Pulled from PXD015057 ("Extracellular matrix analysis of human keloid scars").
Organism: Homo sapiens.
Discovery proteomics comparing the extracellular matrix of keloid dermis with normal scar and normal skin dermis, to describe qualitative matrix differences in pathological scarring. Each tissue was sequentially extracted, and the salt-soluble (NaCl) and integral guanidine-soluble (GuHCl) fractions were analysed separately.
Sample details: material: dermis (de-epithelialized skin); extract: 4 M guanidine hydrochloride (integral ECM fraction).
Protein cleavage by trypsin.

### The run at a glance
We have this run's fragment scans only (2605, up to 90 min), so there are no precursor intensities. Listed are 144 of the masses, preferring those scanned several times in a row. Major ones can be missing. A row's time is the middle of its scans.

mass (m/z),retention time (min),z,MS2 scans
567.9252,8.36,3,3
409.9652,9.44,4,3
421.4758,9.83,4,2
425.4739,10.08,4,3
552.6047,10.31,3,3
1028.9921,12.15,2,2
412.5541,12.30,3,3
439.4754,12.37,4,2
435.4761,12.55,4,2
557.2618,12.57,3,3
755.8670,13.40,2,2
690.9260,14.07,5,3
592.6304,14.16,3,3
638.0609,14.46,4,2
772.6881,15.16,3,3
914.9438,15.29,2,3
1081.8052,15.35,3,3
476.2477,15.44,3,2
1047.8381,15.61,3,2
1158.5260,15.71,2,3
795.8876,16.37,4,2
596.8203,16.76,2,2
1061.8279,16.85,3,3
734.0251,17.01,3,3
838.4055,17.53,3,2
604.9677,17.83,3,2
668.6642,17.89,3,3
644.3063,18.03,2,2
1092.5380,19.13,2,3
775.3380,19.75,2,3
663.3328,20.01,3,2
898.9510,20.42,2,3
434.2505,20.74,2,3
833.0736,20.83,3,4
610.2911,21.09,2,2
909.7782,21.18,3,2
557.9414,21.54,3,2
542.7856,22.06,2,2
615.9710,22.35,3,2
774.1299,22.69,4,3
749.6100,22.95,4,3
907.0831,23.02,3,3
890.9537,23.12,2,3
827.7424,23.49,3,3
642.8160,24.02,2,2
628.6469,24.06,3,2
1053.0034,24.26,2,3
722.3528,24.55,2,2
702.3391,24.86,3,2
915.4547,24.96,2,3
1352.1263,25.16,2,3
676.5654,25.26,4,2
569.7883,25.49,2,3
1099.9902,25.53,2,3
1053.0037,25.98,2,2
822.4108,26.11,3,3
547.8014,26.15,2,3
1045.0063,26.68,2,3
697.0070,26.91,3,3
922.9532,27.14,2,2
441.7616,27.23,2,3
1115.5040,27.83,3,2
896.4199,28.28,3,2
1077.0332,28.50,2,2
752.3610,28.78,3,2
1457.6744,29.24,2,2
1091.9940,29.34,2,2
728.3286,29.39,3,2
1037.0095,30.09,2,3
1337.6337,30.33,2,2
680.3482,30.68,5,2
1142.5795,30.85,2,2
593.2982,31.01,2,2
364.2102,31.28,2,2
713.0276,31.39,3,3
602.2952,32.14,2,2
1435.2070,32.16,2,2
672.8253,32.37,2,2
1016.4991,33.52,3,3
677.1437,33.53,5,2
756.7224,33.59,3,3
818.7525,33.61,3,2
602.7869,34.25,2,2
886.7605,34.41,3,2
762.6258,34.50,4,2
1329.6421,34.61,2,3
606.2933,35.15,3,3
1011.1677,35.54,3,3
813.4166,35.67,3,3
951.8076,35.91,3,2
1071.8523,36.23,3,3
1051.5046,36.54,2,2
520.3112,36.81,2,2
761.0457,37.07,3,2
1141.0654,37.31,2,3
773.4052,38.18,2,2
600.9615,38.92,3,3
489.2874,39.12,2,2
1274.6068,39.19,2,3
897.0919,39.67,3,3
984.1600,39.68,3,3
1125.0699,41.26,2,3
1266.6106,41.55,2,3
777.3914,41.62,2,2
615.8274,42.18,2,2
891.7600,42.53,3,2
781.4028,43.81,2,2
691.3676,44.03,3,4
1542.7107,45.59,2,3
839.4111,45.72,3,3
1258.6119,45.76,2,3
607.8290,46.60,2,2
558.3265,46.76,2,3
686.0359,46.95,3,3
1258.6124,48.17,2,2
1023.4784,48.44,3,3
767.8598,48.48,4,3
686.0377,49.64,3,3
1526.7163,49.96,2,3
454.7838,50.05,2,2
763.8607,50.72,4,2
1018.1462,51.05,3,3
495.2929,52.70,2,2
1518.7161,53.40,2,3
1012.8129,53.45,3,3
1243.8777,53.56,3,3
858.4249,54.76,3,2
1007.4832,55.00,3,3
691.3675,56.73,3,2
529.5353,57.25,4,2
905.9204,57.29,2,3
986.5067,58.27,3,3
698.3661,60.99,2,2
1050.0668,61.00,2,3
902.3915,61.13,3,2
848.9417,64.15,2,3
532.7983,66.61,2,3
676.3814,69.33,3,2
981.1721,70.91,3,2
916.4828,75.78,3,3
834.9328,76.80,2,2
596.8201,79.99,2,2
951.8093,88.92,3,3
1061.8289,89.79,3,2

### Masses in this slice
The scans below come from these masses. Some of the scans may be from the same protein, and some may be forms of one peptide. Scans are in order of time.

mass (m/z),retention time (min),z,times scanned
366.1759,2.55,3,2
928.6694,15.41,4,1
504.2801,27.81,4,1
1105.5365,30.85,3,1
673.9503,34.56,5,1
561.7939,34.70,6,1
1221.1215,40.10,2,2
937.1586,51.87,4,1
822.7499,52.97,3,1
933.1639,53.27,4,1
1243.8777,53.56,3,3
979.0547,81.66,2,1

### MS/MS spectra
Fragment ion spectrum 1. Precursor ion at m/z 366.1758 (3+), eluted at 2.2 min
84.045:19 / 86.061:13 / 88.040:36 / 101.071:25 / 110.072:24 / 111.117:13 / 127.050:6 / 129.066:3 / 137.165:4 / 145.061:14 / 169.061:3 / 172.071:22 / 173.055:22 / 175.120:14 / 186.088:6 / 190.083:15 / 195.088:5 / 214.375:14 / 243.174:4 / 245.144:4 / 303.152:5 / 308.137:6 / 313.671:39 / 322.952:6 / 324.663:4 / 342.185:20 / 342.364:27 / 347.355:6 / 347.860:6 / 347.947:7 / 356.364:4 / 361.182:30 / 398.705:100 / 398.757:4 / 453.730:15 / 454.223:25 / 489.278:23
Fragment matches: 175.120 = y1+ | 361.182 = y3+ | 489.278 = y4+ | 245.144 = y4++ | 313.671 = y5++ | 342.185 = y6++ | 398.705 = y7++ | 173.055 = b2+ | 453.730 = y8-H2O++ | 454.223 = y8-NH3++ | 88.040 = a1+ | 145.061 = a2+ | 186.088 = internal-GQ | 195.088 = internal-GH | 308.137 = internal-P(+15.99)GH | 84.045 = E-H2O immonium | 101.071 = Q immonium | 110.072 = H immonium
Top hit: DGQP(+15.99)GHKGER
Assignment confidence: 90%
Source protein: Collagen alpha-2(I) chain (COL1A2, P08123)

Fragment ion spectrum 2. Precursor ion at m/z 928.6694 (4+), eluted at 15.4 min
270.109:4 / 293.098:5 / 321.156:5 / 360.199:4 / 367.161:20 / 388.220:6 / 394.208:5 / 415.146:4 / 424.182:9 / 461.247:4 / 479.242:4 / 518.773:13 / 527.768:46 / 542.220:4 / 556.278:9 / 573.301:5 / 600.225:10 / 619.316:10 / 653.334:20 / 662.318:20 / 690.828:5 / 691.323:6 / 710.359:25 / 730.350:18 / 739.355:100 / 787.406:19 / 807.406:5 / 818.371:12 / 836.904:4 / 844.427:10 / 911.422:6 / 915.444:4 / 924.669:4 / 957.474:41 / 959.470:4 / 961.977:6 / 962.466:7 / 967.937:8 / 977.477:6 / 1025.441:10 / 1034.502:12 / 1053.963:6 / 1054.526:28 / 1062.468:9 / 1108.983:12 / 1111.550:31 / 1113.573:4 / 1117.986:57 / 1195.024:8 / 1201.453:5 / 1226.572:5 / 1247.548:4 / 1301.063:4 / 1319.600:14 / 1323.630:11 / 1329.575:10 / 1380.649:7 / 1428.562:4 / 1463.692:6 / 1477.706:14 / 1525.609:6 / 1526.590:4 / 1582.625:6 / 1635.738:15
Fragment matches: nothing assigned
Top hit: no reliable match

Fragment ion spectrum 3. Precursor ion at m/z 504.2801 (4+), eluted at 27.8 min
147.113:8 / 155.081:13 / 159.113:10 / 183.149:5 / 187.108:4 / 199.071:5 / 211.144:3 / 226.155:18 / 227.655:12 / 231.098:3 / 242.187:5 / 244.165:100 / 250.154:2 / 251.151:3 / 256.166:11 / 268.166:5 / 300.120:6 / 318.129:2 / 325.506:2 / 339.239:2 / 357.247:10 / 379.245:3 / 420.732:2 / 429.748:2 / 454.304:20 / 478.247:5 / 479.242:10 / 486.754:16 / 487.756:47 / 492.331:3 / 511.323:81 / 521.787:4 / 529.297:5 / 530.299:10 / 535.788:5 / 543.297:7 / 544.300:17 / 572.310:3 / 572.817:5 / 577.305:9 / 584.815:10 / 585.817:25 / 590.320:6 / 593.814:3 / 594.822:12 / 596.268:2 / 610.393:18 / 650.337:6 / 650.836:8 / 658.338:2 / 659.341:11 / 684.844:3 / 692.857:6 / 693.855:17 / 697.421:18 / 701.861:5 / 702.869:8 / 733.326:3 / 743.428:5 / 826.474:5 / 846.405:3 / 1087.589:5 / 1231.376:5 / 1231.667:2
Fragment matches: 147.113 = y1+ | 244.165 = y2+ | 357.247 = y3+ | 454.304 = y4+ | 227.655 = y4++ | 511.323 = y5+ | 256.166 = y5++ | 610.393 = y6+ | 697.421 = y7+ | 826.474 = y8+ | 242.187 = b2+ | 379.245 = b3+ | 492.331 = b4+ | 743.428 = b6+ | 486.754 = b8++ | 543.297 = b9++ | 593.814 = b10++ | 658.338 = b11++ | 701.861 = b12++ | 590.320 = b16+++ | 226.155 = y2-H2O+ | 339.239 = y3-H2O+ | 420.732 = b7-NH3++ | 478.247 = b8-NH3++ | 584.815 = b10-H2O++ | 692.857 = b12-H2O++ | 155.081 = internal-GP | 159.113 = internal-SV-CO | 183.149 = internal-PL-CO | 187.108 = internal-SV | 211.144 = internal-PL | 231.098 = internal-TE | 251.151 = internal-LH | 268.166 = internal-GPL | 300.120 = internal-TES-H2O | 318.129 = internal-TES
Top hit: KLHINHNN(+0.98)LTESVGPLPK via the M+2 peak
Assignment confidence: 45%
Runners-up: KLHINHN(+0.98)NLTESVGPLPK via the M+2 peak - 35%; KLHIN(+0.98)HNNLTESVGPLPK via the M+2 peak - 5%
Source protein: Lumican (LUM, P51884)

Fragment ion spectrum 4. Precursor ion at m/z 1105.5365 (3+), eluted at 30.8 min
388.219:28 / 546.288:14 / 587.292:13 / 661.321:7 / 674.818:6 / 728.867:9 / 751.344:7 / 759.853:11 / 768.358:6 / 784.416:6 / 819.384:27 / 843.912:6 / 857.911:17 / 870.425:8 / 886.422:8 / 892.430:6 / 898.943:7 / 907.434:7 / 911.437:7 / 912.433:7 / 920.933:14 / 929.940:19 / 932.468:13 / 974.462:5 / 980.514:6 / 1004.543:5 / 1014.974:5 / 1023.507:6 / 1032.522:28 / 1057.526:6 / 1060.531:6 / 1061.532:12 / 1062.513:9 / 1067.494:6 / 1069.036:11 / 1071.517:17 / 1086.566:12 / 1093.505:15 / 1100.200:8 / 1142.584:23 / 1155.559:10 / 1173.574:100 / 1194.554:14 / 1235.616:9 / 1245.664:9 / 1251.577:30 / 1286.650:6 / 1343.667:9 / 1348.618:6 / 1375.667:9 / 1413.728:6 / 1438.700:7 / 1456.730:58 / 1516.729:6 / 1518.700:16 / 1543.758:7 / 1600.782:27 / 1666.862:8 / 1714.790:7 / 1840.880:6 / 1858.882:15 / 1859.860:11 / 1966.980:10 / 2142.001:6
Fragment matches: 388.219 = y4+ | 546.288 = y6+ | 661.321 = y7+ | 819.384 = y9+ | 932.468 = y10+ | 1060.531 = y12+ | 1173.574 = y13+ | 587.292 = y13++ | 1286.650 = y14+ | 1343.667 = y15+ | 1456.730 = y16+ | 728.867 = y16++ | 1543.758 = y17+ | 1600.782 = y18+ | 898.943 = y20++ | 1966.980 = y22+ | 1032.522 = y23++ | 751.344 = b8+ | 907.434 = b9+ | 1093.505 = b11+ | 1194.554 = b12+ | 1251.577 = b13+ | 1348.618 = b14+ | 674.818 = b14++ | 1518.700 = b16+ | 759.853 = b16++ | 857.911 = b18++ | 886.422 = b19++ | 1858.882 = b20+ | 929.940 = b20++ | 1014.974 = b22++ | 2142.001 = b23+ | 1071.517 = b23++ | 1155.559 = y13-H2O+ | 1438.700 = y16-H2O+ | 1023.507 = y23-H2O++ | 1840.880 = b20-H2O+ | 920.933 = b20-H2O++ | 1062.513 = b23-H2O++
Top hit: GPEGPQGQRGETGPP(+15.99)GPVGSP(+15.99)GLP(+15.99)GAIGTDGTP(+15.99)GAK
Assignment confidence: 75%
Source protein: Collagen alpha-2(V) chain (COL5A2, P05997), if the peptide is right

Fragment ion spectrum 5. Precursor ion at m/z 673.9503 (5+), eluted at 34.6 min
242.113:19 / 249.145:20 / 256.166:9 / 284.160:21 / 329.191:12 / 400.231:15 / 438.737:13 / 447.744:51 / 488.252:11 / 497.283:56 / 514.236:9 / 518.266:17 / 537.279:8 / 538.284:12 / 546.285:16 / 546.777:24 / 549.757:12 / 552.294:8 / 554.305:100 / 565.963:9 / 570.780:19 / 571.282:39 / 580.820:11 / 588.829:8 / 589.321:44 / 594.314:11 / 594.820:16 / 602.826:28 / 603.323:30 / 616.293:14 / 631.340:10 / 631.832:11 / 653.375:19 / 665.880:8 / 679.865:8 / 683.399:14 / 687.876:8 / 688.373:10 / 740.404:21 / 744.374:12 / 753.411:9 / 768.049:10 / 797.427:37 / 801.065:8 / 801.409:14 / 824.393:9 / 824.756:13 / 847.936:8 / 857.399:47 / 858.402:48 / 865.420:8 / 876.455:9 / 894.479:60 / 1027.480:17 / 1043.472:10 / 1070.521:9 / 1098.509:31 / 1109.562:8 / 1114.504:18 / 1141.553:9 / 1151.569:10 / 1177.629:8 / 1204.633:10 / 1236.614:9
Fragment matches: nothing assigned
Top hit: none found

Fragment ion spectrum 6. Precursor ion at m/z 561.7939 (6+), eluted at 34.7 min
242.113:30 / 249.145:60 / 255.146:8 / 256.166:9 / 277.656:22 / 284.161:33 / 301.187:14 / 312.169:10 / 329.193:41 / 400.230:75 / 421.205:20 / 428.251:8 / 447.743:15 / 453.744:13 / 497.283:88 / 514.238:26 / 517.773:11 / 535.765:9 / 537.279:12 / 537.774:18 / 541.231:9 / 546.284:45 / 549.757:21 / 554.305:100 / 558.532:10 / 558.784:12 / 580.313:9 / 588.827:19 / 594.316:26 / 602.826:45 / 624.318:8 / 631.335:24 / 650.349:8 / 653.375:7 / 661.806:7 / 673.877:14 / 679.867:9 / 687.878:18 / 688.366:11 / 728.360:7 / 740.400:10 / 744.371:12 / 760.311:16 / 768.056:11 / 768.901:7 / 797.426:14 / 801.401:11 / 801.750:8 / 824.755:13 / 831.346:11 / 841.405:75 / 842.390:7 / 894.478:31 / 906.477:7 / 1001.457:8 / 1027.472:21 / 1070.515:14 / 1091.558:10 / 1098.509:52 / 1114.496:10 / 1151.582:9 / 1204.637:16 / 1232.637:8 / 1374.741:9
Fragment matches: nothing assigned
Top hit: no reliable match

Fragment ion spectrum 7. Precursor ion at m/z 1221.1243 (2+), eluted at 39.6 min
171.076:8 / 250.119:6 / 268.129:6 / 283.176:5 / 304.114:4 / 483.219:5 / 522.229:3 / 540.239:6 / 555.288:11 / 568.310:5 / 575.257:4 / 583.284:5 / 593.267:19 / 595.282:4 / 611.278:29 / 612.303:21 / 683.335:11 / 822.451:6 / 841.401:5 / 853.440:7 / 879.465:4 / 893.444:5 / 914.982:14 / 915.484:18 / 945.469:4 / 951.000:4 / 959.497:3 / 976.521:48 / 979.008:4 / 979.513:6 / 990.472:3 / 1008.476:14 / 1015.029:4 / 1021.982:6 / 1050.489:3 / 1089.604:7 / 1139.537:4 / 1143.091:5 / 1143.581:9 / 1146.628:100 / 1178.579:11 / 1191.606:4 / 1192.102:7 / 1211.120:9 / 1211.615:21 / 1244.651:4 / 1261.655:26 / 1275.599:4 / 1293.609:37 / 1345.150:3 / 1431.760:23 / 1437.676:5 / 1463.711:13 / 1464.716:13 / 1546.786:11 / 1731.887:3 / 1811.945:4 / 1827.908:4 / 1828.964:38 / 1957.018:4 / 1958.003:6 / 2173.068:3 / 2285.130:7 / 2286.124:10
Fragment matches: 555.288 = y5+ | 612.303 = y6+ | 822.451 = b9+ | 879.465 = b10+ | 976.521 = b11+ | 595.282 = y6-NH3+ | 1827.908 = y20-NH3+ | 959.497 = b11-NH3+ | 1244.651 = b14-H2O+
Top hit: GARGPTGKPGPKGTSGGDGPPGPPGER
Assignment confidence: 55%
Source protein: Collagen alpha-1(XI) chain (COL11A1, P12107), if the peptide is right

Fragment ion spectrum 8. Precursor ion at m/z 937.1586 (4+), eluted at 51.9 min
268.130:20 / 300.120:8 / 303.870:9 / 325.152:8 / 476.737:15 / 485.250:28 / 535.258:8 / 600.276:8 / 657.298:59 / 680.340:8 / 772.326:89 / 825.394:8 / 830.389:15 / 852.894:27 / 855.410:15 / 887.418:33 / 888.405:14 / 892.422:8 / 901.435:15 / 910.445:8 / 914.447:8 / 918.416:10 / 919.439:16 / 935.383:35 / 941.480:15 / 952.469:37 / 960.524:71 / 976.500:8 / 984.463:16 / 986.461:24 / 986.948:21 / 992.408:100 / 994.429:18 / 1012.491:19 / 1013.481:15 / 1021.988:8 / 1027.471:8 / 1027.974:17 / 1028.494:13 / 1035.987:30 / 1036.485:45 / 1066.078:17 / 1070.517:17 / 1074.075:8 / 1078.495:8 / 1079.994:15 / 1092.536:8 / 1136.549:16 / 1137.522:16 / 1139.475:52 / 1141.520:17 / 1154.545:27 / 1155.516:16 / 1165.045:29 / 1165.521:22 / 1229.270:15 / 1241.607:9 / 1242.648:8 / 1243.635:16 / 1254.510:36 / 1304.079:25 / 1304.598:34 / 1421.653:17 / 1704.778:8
Fragment matches: 485.250 = y3+ | 600.276 = y4+ | 657.298 = y5+ | 772.326 = y6+ | 935.383 = y7+ | 992.408 = y8+ | 1139.475 = y9+ | 1254.510 = y10+ | 830.389 = b9+ | 887.418 = b10+ | 984.463 = b11+ | 1154.545 = b13+ | 1421.653 = b16+ | 1704.778 = b19+ | 852.894 = b19++ | 986.461 = b22++ | 1035.987 = b23++ | 1165.045 = b27++ | 1304.079 = b29++ | 1137.522 = b13-NH3+ | 1027.471 = b23-NH3++ | 268.130 = internal-GPP(+15.99) | 325.152 = internal-GPP(+15.99)G | 1027.974 = b23-NH3++ isotope | 1036.485 = b23++ isotope
Top hit: GPQGHQGPAGPP(+15.99)GPP(+15.99)GP(+15.99)P(+15.99)GP(+15.99)PGVSGGGYDFGYDGDFYR
Assignment confidence: 15%
Runners-up: GPQGHQGPAGPP(+15.99)GP(+15.99)PGP(+15.99)P(+15.99)GPP(+15.99)GVSGGGYDFGYDGDFYR - 15%
Too few site-determining ions to place the modification firmly.
Source protein: Collagen alpha-2(I) chain (COL1A2, P08123), if the peptide is right

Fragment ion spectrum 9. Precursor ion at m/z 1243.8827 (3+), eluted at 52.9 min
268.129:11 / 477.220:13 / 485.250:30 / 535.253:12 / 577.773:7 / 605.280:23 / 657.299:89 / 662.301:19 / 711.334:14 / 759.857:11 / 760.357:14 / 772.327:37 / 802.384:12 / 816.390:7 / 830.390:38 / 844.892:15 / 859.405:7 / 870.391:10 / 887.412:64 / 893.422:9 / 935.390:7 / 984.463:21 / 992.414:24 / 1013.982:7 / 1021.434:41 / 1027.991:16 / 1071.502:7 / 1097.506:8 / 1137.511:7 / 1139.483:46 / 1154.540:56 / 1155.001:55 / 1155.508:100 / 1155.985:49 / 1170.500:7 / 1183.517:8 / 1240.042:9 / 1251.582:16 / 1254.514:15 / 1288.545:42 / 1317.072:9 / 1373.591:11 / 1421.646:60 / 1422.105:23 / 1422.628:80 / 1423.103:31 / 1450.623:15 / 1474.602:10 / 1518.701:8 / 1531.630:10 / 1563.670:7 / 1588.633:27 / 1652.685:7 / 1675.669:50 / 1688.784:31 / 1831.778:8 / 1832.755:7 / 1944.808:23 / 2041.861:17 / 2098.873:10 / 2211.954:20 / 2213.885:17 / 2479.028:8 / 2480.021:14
Fragment matches: 485.250 = y3+ | 657.299 = y5+ | 772.327 = y6+ | 935.390 = y7+ | 992.414 = y8+ | 1139.483 = y9+ | 1254.514 = y10+ | 1474.602 = y12+ | 1531.630 = y13+ | 1588.633 = y14+ | 1675.669 = y15+ | 1831.778 = y17+ | 1944.808 = y18+ | 2041.861 = y19+ | 1021.434 = y19++ | 2098.873 = y20+ | 2211.954 = y21+ | 1155.001 = y22++ | 1183.517 = y23++ | 2479.028 = y24+ | 1240.042 = y24++ | 1288.545 = y25++ | 1317.072 = y26++ | 1373.591 = y27++ | 1422.105 = y28++ | 1450.623 = y29++ | 477.220 = b5+ | 605.280 = b6+ | 662.301 = b7+ | 830.390 = b9+ | 887.412 = b10+ | 984.463 = b11+ | 1097.506 = b12+ | 1154.540 = b13+ | 577.773 = b13++ | 1251.582 = b14+ | 1421.646 = b16+ | 711.334 = b16++ | 1518.701 = b17+ | 759.857 = b17++ | 816.390 = b18++ | 1688.784 = b19+ | 844.892 = b19++ | 893.422 = b20++ | 1027.991 = b23++ | 1071.502 = b24++ | 870.391 = b10-NH3+ | 1137.511 = b13-NH3+ | 268.129 = internal-GPP(+15.99) | 535.253 = internal-PP(+15.99)GPP(+15.99)G | 760.357 = b17++ isotope | 1155.508 = y22++ isotope | 2480.021 = y24+ isotope
Top hit: GPQGHQGPAGPP(+15.99)GPP(+15.99)GPP(+15.99)GPP(+15.99)GVSGGGYDFGYDGDFYR
Assignment confidence: 85%
Source protein: Collagen alpha-2(I) chain (COL1A2, P08123)

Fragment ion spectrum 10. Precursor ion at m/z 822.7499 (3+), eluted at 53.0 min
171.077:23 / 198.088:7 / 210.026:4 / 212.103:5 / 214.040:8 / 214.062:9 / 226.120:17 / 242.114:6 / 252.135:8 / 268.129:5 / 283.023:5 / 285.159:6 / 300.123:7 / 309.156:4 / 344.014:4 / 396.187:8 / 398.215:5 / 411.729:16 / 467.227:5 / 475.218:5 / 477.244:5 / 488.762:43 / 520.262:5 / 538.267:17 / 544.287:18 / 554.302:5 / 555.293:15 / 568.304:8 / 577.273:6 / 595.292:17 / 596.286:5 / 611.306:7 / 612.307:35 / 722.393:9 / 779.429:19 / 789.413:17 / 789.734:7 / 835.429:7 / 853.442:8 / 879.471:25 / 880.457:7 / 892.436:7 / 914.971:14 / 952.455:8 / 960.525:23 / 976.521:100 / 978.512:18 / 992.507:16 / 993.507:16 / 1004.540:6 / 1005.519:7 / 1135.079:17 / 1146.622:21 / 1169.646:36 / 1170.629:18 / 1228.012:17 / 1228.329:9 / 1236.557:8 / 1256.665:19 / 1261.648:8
Fragment matches: nothing assigned
Top hit: unassigned

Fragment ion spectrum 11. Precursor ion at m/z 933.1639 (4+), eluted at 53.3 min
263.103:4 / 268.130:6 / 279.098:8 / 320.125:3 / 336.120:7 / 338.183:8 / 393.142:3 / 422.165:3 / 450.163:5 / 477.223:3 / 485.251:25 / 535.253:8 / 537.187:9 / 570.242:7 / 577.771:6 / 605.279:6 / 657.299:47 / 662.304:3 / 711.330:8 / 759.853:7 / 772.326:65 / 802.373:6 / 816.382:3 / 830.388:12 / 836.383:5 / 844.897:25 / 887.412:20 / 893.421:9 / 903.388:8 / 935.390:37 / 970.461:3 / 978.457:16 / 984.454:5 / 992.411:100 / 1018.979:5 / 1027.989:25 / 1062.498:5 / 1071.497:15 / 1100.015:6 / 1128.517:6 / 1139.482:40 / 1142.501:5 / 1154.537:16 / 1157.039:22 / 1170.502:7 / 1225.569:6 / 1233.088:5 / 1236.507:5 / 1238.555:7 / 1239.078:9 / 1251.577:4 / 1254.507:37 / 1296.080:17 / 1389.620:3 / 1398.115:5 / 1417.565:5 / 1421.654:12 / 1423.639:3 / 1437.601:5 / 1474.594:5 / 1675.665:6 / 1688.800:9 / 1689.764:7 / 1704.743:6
The same neutral mass as scan 9, in a different charge state and at about the same time. The peaks in common include that scan's y5+, y6+, y7+, y8+, y9+, y10+, y12+ and y15+.
Fragment matches: 338.183 = y2+ | 485.251 = y3+ | 657.299 = y5+ | 772.326 = y6+ | 935.390 = y7+ | 992.411 = y8+ | 1139.482 = y9+ | 570.242 = y9++ | 1254.507 = y10+ | 1417.565 = y11+ | 1474.594 = y12+ | 1675.665 = y15+ | 477.223 = b5+ | 605.279 = b6+ | 662.304 = b7+ | 830.388 = b9+ | 887.412 = b10+ | 984.454 = b11+ | 1154.537 = b13+ | 577.771 = b13++ | 1251.577 = b14+ | 1421.654 = b16+ | 711.330 = b16++ | 759.853 = b17++ | 816.382 = b18++ | 1688.800 = b19+ | 844.897 = b19++ | 893.421 = b20++ | 978.457 = b22++ | 1027.989 = b23++ | 1071.497 = b24++ | 1100.015 = b25++ | 1128.517 = b26++ | 1157.039 = b27++ | 1238.555 = b28++ | 1296.080 = b29++ | 1398.115 = b31++ | 1236.507 = y10-H2O+ | 836.383 = b19-NH3++ | 1018.979 = b23-H2O++ | 1062.498 = b24-H2O++ | 1389.620 = b31-NH3++ | 263.103 = internal-DF | 268.130 = internal-GPP(+15.99) | 279.098 = internal-YD | 320.125 = internal-DFG | 336.120 = internal-GYD | 393.142 = internal-GGYD | 535.253 = internal-PP(+15.99)GPP(+15.99)G
Top hit: GPQGHQGPAGPP(+15.99)GPP(+15.99)GPP(+15.99)GPP(+15.99)GVSGGGYDFGYDGDFYR
Assignment confidence: 65%
Source protein: Collagen alpha-2(I) chain (COL1A2, P08123), if the peptide is right

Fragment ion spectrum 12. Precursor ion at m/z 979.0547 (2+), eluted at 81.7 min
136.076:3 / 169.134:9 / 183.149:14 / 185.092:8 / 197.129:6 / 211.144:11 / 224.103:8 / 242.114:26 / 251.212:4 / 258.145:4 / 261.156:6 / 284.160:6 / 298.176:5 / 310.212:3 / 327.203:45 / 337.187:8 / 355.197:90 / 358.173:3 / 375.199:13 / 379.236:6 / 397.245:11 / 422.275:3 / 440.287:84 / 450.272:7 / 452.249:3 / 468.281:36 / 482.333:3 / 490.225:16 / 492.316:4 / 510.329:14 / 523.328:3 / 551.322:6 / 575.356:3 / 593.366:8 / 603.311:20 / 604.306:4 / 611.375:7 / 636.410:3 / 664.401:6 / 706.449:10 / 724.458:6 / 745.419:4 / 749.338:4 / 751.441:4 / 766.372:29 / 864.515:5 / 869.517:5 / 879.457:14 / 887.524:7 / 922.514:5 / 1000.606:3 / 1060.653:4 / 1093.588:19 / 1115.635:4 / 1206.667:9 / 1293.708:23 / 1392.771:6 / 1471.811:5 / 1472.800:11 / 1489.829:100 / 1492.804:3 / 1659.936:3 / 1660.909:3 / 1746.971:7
Fragment matches: 261.156 = y2+ | 375.199 = y3+ | 490.225 = y4+ | 603.311 = y5+ | 766.372 = y6+ | 879.457 = y7+ | 1093.588 = y9+ | 1206.667 = y10+ | 1293.708 = y11+ | 1392.771 = y12+ | 1489.829 = y13+ | 745.419 = y13++ | 1659.936 = y15+ | 1746.971 = y16+ | 922.514 = y17++ | 211.144 = b2+ | 298.176 = b3+ | 355.197 = b4+ | 468.281 = b5+ | 664.401 = b7+ | 751.441 = b8+ | 864.515 = b9+ | 358.173 = y3-NH3+ | 749.338 = y6-NH3+ | 1471.811 = y13-H2O+ | 1472.800 = y13-NH3+ | 337.187 = b4-H2O+ | 450.272 = b5-H2O+ | 183.149 = a2+ | 327.203 = a4+ | 440.287 = a5+ | 636.410 = a7+ | 169.134 = internal-PV-CO | 185.092 = internal-PS | 197.129 = internal-PV | 224.103 = internal-PSG-H2O | 242.114 = internal-PSG | 258.145 = internal-SGL | 284.160 = internal-PVS | 310.212 = internal-LPV | 397.245 = internal-LPVS | 452.249 = internal-PSGLP | 510.329 = internal-PVSLL | 551.322 = internal-PSGLPV | 611.375 = internal-PVSLLT | 136.076 = Y immonium
Top hit: LPSGLPVSLLTLYLDNNK
Assignment confidence: 99%
Source protein: Lumican (LUM, P51884)

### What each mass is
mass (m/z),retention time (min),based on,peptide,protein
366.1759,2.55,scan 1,DGQP(+15.99)GHKGER,COL1A2
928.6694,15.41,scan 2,unassigned,-
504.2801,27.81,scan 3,KLHINHNN(+0.98)LTESVGPLPK via the M+2 peak (uncertain),LUM
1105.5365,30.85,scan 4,GPEGPQGQRGETGPP(+15.99)GPVGSP(+15.99)GLP(+15.99)GAIGTDGTP(+15.99)GAK (uncertain),"COL5A2, if the peptide is right"
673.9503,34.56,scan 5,unassigned,-
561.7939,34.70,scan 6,unassigned,-
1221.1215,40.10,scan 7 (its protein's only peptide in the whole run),GARGPTGKPGPKGTSGGDGPPGPPGER (uncertain),"COL11A1, if the peptide is right (rests on one peptide)"
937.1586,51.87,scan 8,GPQGHQGPAGPP(+15.99)GPP(+15.99)GP(+15.99)P(+15.99)GP(+15.99)PGVSGGGYDFGYDGDFYR (only a guess),"COL1A2, if the peptide is right"
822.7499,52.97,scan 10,unassigned,-
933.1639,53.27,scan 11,GPQGHQGPAGPP(+15.99)GPP(+15.99)GPP(+15.99)GPP(+15.99)GVSGGGYDFGYDGDFYR (uncertain),"COL1A2, if the peptide is right"
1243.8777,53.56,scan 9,GPQGHQGPAGPP(+15.99)GPP(+15.99)GPP(+15.99)GPP(+15.99)GVSGGGYDFGYDGDFYR,COL1A2
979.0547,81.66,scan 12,LPSGLPVSLLTLYLDNNK,LUM

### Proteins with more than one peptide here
- Scans 1 and 9: 2 peptides of Collagen alpha-2(I) chain (COL1A2, P08123). These scans cover residues 939-948 and 1081-1118 of its 1366 residues. Scans 8 and 11 may belong here too.
- Scans 3 and 12: 2 peptides of Lumican (LUM, P51884). These scans cover residues 120-137 and 199-216 of its 338 residues.